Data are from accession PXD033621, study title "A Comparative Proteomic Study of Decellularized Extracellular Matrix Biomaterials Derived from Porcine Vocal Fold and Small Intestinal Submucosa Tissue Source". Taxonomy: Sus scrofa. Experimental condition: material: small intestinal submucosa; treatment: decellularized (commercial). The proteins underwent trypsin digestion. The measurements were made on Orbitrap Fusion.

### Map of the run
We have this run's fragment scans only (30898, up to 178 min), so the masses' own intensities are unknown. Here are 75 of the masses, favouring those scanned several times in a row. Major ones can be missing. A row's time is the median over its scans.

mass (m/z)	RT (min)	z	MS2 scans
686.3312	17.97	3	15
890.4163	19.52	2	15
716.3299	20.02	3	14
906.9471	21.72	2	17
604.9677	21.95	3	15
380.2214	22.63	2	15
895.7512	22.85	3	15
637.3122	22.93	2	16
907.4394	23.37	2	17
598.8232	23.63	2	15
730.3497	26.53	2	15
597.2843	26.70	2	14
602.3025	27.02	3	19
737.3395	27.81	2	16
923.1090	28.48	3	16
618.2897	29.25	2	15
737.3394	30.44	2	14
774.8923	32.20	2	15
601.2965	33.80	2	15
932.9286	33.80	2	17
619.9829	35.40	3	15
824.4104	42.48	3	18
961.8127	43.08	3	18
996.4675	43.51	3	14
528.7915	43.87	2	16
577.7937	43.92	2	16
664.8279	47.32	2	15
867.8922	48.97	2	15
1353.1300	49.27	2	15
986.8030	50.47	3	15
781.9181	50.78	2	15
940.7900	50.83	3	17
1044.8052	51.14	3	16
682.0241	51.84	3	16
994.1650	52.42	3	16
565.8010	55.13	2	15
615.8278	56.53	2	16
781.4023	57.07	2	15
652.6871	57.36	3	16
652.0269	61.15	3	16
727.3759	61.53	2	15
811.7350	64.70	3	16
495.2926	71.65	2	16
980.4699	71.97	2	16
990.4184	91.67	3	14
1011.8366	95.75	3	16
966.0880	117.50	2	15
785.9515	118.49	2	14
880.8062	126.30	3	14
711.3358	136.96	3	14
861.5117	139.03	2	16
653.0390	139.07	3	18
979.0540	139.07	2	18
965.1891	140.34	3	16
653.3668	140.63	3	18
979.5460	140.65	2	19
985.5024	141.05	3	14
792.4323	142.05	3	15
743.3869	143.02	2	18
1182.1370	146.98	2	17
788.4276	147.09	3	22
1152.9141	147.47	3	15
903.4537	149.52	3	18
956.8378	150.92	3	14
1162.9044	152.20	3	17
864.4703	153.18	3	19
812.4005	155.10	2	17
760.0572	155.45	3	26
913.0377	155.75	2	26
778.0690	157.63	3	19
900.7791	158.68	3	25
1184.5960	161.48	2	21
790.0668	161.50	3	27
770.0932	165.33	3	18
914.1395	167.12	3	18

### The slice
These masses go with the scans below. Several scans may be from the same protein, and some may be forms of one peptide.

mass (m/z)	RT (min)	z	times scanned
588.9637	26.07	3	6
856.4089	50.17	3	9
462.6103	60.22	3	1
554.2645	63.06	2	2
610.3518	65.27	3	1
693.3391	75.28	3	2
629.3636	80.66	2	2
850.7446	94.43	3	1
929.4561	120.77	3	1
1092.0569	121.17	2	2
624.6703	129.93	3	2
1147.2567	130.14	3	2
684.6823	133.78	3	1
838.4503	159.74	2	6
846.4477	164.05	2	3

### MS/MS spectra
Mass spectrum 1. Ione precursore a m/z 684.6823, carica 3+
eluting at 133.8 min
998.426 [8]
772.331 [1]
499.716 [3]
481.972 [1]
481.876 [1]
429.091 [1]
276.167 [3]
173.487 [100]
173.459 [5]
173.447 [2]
Identified fragments: 276.167 y2 +TR, 772.331 y6, 998.426 y8 +PE, 499.716 y8++
Peptide call: AVITSLLDQIPEM[+31.9898]FADTR
Posterior probability: 0.35
From: Protein transport protein Sec24C isoform X1 (A0A480ECL1), if the peptide is right

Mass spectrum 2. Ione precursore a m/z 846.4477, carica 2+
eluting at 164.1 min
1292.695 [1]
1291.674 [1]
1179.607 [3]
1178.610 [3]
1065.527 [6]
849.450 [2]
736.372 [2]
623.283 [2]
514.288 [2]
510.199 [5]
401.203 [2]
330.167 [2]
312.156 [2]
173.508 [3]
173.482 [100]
Identified fragments: 510.199 y4, 623.283 y5 +L, 736.372 y6 +L, 849.450 y7 +L, 1065.527 y9 +SE, 1178.610 y10 +L, 330.167 b3 +DTL, 401.203 b4 +A, 514.288 b5 +L, 312.156 b3-H2O, 1179.607 y10 isotope
Peptide call: DTLALLSELLLGM[+31.9898]DR
Posterior probability: 0.85
From: Laminin subunit alpha-5 (A0A480YRQ6)

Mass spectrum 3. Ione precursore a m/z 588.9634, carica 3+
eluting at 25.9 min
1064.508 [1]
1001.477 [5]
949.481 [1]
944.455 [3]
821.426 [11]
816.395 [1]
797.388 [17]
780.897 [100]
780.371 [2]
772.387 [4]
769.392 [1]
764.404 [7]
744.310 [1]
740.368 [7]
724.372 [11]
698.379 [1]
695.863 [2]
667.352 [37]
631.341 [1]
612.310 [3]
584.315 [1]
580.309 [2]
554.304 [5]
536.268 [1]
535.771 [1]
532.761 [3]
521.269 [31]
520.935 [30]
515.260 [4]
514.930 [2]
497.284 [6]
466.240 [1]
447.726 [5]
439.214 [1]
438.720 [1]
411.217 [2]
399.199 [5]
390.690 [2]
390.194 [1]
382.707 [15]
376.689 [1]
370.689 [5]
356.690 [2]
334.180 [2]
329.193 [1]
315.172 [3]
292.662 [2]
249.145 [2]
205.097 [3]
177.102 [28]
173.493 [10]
Identified fragments: no assignments
Peptide call: unidentified

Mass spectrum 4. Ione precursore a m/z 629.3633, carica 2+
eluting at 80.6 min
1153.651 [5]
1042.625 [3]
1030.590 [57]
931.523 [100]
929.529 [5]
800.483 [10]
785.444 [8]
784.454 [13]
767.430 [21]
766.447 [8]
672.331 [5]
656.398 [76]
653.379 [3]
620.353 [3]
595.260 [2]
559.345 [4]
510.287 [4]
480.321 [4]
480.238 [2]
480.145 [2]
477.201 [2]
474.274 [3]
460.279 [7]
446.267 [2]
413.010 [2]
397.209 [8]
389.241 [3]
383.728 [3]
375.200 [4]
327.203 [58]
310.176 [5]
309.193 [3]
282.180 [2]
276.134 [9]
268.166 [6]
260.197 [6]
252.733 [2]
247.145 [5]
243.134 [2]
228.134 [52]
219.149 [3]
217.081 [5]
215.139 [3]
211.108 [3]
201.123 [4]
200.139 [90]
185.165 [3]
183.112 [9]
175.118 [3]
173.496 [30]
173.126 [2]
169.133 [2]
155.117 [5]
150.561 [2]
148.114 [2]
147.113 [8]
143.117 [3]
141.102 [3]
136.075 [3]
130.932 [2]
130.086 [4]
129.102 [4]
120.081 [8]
Identified fragments: 147.113 y1 +K, 260.197 y2 +L, 389.241 y3 +E, 460.279 y4 +A, 559.345 y5 +V, 656.398 y6 +P, 784.454 y7 +Q, 931.523 y8 +F, 1030.590 y9 +V, 228.134 b2 +NL, 327.203 b3 +V, 474.274 b4 +F, 129.102 y1-H2O, 130.086 y1-NH3, 766.447 y7-H2O, 767.430 y7-NH3, 383.728 y7-H2O++, 211.108 b2-NH3, 309.193 b3-H2O, 310.176 b3-NH3, 200.139 a2, 620.353 p-H2O++, 215.139 EL-CO internal, 219.149 VF-CO internal, 243.134 EL internal, 247.145 VF internal, 268.166 PVA internal, 276.134 FQ internal, 375.200 VFQ internal, 397.209 PVAE internal, 120.081 imm(F)
Peptide call: NLVFQPVAELK
Posterior probability: 0.99
From: ATP-dependent 6-phosphofructokinase (A0A480PMR5)

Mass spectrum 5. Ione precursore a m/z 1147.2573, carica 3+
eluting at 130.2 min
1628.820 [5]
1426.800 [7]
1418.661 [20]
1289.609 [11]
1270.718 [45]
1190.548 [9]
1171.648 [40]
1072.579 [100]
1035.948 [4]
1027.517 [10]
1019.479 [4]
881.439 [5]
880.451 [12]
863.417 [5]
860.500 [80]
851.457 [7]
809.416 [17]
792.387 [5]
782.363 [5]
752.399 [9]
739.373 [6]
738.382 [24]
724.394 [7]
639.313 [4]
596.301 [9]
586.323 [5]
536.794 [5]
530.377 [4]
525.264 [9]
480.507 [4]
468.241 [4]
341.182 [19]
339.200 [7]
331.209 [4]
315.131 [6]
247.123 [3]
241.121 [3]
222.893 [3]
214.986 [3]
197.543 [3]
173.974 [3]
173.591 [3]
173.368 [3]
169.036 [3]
Identified fragments: 331.209 y3 +GVR, 860.500 y8, 1072.579 y10 +PD, 536.794 y10++, 1171.648 y11 +V, 586.323 y11++, 1270.718 y12 +V, 1426.800 y14 +GV, 525.264 b5, 639.313 b6 +N, 738.382 b7 +V, 809.416 b8 +A, 880.451 b9 +A, 1027.517 b10 +F, 1190.548 b11 +M[+31.9898], 1289.609 b12 +V, 1418.661 b13 +E, 1628.820 b15 +PI, 792.387 b8-NH3, 863.417 b9-NH3, 315.131 QGE internal, 339.200 PIQ internal, 596.301 PIQGEA internal
Peptide call: ALQDPNVAAFM[+31.9898]VEPIQGEAGVVVPDPGYLVGVR
Posterior probability: 0.90
From: Ornithine aminotransferase, mitochondrial (A0A8D1BFG3)

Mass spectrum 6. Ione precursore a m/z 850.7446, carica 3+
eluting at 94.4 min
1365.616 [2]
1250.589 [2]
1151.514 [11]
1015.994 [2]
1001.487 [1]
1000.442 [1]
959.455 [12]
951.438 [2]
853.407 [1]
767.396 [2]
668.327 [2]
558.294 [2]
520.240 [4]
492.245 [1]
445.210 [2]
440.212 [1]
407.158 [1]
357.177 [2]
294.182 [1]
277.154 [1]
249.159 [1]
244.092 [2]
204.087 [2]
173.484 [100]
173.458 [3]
Identified fragments: 1151.514 y9, 1250.589 y10 +V, 1365.616 y11 +D, 853.407 y14++ +INL, 959.455 y16++ +PD, 1015.994 y17++ +I, 277.154 b2 +IY, 520.240 b4 +NE, 249.159 a2, 492.245 a4, 357.177 NEI internal, 407.158 YNE internal, 440.212 PDIN internal, 668.327 PDINLD internal
Peptide call: IYNEIPDINLDVPHSYSM[+31.9898]LER
Posterior probability: 0.35
From: Programmed cell death protein 4 (PDCD4, A0A8D1AM09), if the peptide is right

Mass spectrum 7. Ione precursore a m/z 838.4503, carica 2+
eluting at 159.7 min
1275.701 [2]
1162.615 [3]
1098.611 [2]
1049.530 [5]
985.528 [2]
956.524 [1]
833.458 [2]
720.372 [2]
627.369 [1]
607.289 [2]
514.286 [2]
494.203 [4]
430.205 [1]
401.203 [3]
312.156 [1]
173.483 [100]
Relative to scan 2, the neutral mass is about 15.99 Da lighter. Recurring here: scan 2's b4 and b5. Moved by the same mass: that scan's y4 to 494.203, y5 to 607.289, y6 to 720.372, y7 to 833.458, y9 to 1049.530.
Identified fragments: 494.203 y4, 607.289 y5 +L, 720.372 y6 +L, 833.458 y7 +L, 1049.530 y9 +SE, 1162.615 y10 +L, 1275.701 y11 +L, 401.203 b4, 514.286 b5 +L, 627.369 b6 +L, 956.524 b9 +SEL, 430.205 y4-CH4SO, 985.528 y9-CH4SO, 1098.611 y10-CH4SO, 312.156 b3-H2O
Peptide call: DTLALLSELLLGM[+15.9949]DR
Posterior probability: 0.99
From: Laminin subunit alpha-5 (A0A480YRQ6)

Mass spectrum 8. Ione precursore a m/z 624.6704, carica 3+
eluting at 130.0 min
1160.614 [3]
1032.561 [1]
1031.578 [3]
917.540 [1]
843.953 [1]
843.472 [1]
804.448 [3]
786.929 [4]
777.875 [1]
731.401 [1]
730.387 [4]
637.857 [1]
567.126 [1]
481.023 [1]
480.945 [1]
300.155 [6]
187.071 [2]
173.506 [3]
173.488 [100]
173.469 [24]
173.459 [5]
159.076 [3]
Identified fragments: 804.448 y7, 917.540 y8 +L, 1031.578 y9 +N, 1160.614 y10 +E, 730.387 y13++ +DAL, 786.929 y14++ +L, 843.472 y15++ +I, 187.071 b2 +DA, 300.155 b3 +I, 159.076 a2
Peptide call: DAILDALENLTADELKK
Posterior probability: 0.90
From: Apoptosis-associated speck-like protein containing a CARD (ASC, K7GQI7)

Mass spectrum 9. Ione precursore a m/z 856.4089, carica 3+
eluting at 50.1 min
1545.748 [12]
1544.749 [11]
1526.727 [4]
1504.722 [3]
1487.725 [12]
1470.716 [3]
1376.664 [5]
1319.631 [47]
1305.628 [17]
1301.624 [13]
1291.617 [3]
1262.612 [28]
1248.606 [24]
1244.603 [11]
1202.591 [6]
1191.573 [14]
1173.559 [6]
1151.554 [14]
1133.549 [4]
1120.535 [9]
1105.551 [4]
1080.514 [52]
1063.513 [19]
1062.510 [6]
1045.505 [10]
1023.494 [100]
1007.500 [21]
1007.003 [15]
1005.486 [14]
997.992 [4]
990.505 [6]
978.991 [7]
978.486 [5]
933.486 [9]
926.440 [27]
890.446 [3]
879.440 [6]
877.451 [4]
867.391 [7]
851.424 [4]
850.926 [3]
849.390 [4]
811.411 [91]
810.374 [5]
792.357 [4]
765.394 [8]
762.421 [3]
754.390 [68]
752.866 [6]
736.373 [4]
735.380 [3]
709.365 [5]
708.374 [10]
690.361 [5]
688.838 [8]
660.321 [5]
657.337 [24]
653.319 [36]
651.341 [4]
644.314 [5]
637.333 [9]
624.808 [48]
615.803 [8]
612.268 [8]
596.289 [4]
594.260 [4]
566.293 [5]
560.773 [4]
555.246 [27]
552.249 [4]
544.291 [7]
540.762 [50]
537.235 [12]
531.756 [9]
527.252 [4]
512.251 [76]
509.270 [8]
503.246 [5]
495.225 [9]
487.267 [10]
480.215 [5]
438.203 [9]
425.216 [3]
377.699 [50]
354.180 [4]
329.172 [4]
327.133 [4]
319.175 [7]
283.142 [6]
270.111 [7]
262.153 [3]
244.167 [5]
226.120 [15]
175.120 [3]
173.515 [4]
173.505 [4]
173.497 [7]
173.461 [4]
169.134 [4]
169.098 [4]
Identified fragments: no assignments
Peptide call: no reliable match

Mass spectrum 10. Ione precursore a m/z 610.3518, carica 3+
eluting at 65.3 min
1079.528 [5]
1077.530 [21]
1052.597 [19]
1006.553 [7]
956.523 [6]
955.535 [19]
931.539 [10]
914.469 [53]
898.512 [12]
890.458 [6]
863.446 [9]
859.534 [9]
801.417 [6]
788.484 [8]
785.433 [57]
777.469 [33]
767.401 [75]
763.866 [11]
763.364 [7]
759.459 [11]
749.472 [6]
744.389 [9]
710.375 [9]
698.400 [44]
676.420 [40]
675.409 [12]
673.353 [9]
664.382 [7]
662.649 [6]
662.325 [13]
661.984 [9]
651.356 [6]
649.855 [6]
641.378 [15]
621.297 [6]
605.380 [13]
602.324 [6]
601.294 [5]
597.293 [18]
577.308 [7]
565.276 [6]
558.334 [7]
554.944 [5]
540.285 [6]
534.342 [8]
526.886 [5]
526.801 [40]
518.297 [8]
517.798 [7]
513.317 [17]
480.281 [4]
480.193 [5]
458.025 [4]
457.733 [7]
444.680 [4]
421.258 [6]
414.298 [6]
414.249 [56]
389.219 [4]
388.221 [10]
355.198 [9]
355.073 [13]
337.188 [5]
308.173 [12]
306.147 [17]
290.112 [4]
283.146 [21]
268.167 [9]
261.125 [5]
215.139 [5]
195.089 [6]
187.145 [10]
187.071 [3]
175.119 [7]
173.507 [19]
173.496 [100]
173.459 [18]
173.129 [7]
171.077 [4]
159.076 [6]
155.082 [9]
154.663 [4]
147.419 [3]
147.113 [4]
Identified fragments: 175.119 y1 +R, 414.249 y4 +PAA, 513.317 y5 +V, 641.378 y6 +Q, 698.400 y7 +G, 785.433 y8 +S, 898.512 y9 +L, 955.535 y10 +G, 1052.597 y11 +P, 526.801 y11++, 195.089 b2 +GH, 308.173 b3 +L, 421.258 b4 +L, 534.342 b5 +L, 605.380 b6 +A, 676.420 b7 +A, 777.469 b8 +T, 931.539 b10 +PG, 517.798 y11-H2O++, 759.459 b8-H2O, 749.472 a8, 155.082 PG internal, 268.167 PGL internal, 355.198 PGLS internal, 540.285 PGLSGQ internal, 518.297 y11-H2O++ isotope
Peptide call: GHLLLAATPGLSGQVPAAR
Posterior probability: 0.99
From: Tapasin (A0A8D0SI13)

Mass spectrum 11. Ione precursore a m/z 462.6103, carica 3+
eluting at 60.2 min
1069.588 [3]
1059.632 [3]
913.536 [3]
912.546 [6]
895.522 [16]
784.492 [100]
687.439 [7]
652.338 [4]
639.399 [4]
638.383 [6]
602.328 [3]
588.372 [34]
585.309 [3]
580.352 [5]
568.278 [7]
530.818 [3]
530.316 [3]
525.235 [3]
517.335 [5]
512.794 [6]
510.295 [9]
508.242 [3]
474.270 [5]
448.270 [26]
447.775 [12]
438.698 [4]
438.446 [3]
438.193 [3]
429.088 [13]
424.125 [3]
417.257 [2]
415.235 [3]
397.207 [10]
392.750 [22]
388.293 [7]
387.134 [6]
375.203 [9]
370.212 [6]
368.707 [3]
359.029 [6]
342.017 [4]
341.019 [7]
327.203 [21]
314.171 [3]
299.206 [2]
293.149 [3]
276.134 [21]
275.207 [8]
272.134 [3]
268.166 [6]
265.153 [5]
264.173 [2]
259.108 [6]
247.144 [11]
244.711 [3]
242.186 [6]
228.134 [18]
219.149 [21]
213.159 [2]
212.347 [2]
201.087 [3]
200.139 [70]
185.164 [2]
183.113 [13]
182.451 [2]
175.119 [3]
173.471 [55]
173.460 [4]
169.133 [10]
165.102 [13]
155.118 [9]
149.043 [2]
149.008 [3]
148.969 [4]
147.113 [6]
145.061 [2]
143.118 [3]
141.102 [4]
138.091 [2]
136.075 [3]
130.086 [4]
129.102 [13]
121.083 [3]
Against scan 4, the neutral mass is about 128.10 Da heavier. Shared peaks include that scan's b2, b3, b4 and y1. Shifted by that mass: that scan's y2 to 388.293 (y3 here), y3 to 517.335 (y4 here), y4 to 588.372 (y5 here), y5 to 687.439 (y6 here), y6 to 784.492 (y7 here).
Identified fragments: 147.113 y1 +K, 275.207 y2 +K, 388.293 y3 +L, 517.335 y4 +E, 588.372 y5 +A, 687.439 y6 +V, 784.492 y7 +P, 392.750 y7++, 912.546 y8 +Q, 530.316 y9++ +F, 228.134 b2 +NL, 327.203 b3 +V, 474.270 b4 +F, 602.328 b5 +Q, 129.102 y1-H2O, 130.086 y1-NH3, 895.522 y8-NH3, 447.775 y8-H2O++, 448.270 y8-NH3++, 585.309 b5-NH3, 200.139 a2, 299.206 a3, 185.164 LV-CO internal, 201.087 AE internal, 213.159 LV internal, 219.149 VF-CO internal, 242.186 LK internal, 247.144 VF internal, 268.166 PVA internal, 276.134 FQ internal, 314.171 AEL internal, 375.203 VFQ internal, 397.207 PVAE internal, 510.295 PVAEL internal, 638.383 PVAELK internal, 530.818 y9++ isotope
Peptide call: NLVFQPVAELKK
Posterior probability: 0.99
From: ATP-dependent 6-phosphofructokinase (A0A480PMR5)

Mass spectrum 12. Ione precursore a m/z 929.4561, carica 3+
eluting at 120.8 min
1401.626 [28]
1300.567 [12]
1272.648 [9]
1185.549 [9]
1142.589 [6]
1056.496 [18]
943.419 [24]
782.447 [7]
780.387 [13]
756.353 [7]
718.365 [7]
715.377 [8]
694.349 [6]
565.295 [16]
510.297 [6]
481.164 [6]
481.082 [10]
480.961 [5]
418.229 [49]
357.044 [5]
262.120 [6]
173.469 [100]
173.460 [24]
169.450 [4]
Identified fragments: 418.229 y4, 565.295 y5 +F, 780.387 y7 +SQ, 943.419 y8 +M[+31.9898], 1056.496 y9 +I, 1185.549 y10 +E, 1300.567 y11 +D, 1401.626 y12 +T, 782.447 b7, 1272.648 b11, 262.120 FN internal
Peptide call: LLQELNATQFNITDEIM[+31.9898]SQFPSSK
Posterior probability: 0.40
From: Transforming growth factor beta 1 induced transcript 1 (TGFB1I1, A0A8D0XXP5), if the peptide is right

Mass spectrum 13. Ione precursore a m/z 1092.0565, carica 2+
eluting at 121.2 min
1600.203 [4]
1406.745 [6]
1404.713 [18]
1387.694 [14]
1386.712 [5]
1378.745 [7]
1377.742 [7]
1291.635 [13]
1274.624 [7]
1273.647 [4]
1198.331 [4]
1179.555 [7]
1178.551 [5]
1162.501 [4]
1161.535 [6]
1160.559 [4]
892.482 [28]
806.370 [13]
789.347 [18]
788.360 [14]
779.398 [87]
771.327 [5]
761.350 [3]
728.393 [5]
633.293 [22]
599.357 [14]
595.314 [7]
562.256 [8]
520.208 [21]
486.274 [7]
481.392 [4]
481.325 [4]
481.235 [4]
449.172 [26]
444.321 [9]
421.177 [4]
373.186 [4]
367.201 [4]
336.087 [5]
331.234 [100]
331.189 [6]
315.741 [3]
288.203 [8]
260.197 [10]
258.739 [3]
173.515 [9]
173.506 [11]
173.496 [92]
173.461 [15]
Identified fragments: 260.197 y2 +IK, 331.234 y3 +A, 444.321 y4 +I, 595.314 y5 +C[+47.9847], 779.398 y7 +PS, 892.482 y8 +I, 1377.742 y12, 806.370 b8, 1178.551 b11 +PQF, 1291.635 b12 +I, 1404.713 b13 +I, 788.360 b8-H2O, 789.347 b8-NH3, 1161.535 b11-NH3, 1386.712 b13-H2O, 1387.694 b13-NH3, 336.087 PSC[+47.9847] internal, 373.186 PQF internal, 449.172 IPSC[+47.9847] internal, 486.274 PQFI internal, 520.208 PSC[+47.9847]IA internal, 599.357 PQFII internal, 633.293 PSC[+47.9847]IAI internal, 1378.745 y12 isotope
Peptide call: LGYAGNTEPQFIIPSC[+47.9847]IAIK
Posterior probability: 0.40
From: Actin related protein 3 (A0A4X1SRG5), if the peptide is right

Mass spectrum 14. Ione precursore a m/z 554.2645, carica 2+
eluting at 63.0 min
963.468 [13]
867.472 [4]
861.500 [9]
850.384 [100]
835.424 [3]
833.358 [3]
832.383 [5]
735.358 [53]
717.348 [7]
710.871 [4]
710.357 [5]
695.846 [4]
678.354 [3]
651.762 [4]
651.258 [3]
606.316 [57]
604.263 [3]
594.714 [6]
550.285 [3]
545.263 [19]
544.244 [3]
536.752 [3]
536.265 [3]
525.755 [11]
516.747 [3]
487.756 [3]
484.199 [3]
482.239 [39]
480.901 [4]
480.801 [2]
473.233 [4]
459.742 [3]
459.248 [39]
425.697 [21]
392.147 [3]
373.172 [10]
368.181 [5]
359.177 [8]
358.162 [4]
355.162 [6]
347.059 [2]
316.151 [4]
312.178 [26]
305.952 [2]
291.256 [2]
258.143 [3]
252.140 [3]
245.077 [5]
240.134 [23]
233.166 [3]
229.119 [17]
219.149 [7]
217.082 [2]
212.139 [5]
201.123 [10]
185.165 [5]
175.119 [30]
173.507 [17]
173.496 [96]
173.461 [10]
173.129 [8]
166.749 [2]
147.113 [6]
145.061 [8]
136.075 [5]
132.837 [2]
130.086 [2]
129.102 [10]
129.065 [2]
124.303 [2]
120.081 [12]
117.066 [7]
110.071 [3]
Identified fragments: 175.119 y1 +R, 312.178 y2 +H, 459.248 y3 +F, 606.316 y4 +F, 735.358 y5 +E, 368.181 y5++, 850.384 y6 +D, 425.697 y6++, 963.468 y7 +L, 482.239 y7++, 525.755 y8++ +S, 145.061 b2 +GS, 258.143 b3 +L, 373.172 b4 +D, 717.348 y5-H2O, 359.177 y5-H2O++, 833.358 y6-NH3, 473.233 y7-H2O++, 516.747 y8-H2O++, 240.134 b3-H2O, 355.162 b4-H2O, 484.199 b5-H2O, 117.066 a2, 545.263 p-H2O++, 173.129 SL-CO internal, 201.123 SL internal, 217.082 DE-CO internal, 229.119 LD internal, 245.077 DE internal, 316.151 SLD internal, 358.162 LDE internal, 392.147 DEF internal, 110.071 imm(H), 120.081 imm(F)
Peptide call: GSLDEFFHR
Posterior probability: 0.99
From: Fibrinogen alpha chain (A0A8D1JIP8)

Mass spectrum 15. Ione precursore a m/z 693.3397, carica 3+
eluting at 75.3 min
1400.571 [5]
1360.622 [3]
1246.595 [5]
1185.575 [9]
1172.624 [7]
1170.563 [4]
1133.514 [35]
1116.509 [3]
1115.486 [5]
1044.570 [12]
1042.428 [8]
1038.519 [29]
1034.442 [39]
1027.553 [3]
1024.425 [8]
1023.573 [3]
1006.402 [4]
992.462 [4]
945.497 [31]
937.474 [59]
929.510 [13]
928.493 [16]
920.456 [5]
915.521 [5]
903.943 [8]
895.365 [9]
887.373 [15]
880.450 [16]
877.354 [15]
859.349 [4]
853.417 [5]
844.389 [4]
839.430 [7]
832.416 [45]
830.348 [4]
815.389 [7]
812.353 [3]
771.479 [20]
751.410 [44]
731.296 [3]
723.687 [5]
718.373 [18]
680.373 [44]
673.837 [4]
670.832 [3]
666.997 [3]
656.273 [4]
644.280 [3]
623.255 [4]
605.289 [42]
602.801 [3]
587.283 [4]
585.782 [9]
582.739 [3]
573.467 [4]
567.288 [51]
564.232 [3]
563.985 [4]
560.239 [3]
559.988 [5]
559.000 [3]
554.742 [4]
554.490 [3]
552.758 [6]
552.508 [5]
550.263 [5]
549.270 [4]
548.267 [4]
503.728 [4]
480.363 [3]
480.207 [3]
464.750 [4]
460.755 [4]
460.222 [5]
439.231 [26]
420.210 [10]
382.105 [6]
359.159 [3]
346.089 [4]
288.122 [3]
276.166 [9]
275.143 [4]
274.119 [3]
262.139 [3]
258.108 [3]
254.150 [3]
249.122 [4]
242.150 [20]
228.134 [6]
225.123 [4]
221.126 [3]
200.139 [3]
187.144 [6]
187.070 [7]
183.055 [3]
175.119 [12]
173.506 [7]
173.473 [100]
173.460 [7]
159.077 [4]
Identified fragments: 262.139 y2 +DK, 420.210 y4 +GT, 548.267 y5 +Q, 605.289 y6 +G, 718.373 y7 +L, 832.416 y8 +N, 945.497 y9 +I, 1044.570 y10 +V, 830.348 b8, 887.373 b9 +G, 1034.442 b10 +F, 1133.514 b11 +V, 1246.595 b12 +I, 587.283 y6-H2O, 815.389 y8-NH3, 673.837 y13-NH3++, 346.089 DDD internal
Peptide call: GKIDDDADGFVINLGQGTDK
Posterior probability: 0.99
From: Galectin (A0A8D0V5S6)

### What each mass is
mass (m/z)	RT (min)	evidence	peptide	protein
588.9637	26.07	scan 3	unlabelled	-
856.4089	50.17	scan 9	unlabelled	-
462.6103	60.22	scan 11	NLVFQPVAELKK	ATP-dependent 6-phosphofructokinase (A0A480PMR5)
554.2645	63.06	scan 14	GSLDEFFHR	Fibrinogen alpha chain (A0A8D1JIP8)
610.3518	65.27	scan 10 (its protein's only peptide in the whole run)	GHLLLAATPGLSGQVPAAR	Tapasin (A0A8D0SI13) (rests on one peptide)
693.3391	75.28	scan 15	GKIDDDADGFVINLGQGTDK	Galectin (A0A8D0V5S6)
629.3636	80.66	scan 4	NLVFQPVAELK	ATP-dependent 6-phosphofructokinase (A0A480PMR5)
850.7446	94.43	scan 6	IYNEIPDINLDVPHSYSM[+31.9898]LER (only a guess)	PDCD4, if the peptide is right
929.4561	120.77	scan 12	LLQELNATQFNITDEIM[+31.9898]SQFPSSK (only a guess)	TGFB1I1, if the peptide is right
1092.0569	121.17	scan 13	LGYAGNTEPQFIIPSC[+47.9847]IAIK (only a guess)	Actin related protein 3 (A0A4X1SRG5), if the peptide is right
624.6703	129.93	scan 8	DAILDALENLTADELKK	ASC
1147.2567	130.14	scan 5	ALQDPNVAAFM[+31.9898]VEPIQGEAGVVVPDPGYLVGVR	Ornithine aminotransferase, mitochondrial (A0A8D1BFG3)
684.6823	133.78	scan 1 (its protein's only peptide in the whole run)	AVITSLLDQIPEM[+31.9898]FADTR (only a guess)	Protein transport protein Sec24C isoform X1 (A0A480ECL1), if the peptide is right (rests on one peptide)
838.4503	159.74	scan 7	DTLALLSELLLGM[+15.9949]DR	Laminin subunit alpha-5 (A0A480YRQ6)
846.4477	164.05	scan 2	DTLALLSELLLGM[+31.9898]DR	Laminin subunit alpha-5 (A0A480YRQ6)

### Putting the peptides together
- Scans 4 and 11: 2 peptides of ATP-dependent 6-phosphofructokinase (A0A480PMR5). These scans cover residues 717-728 of its 781 residues.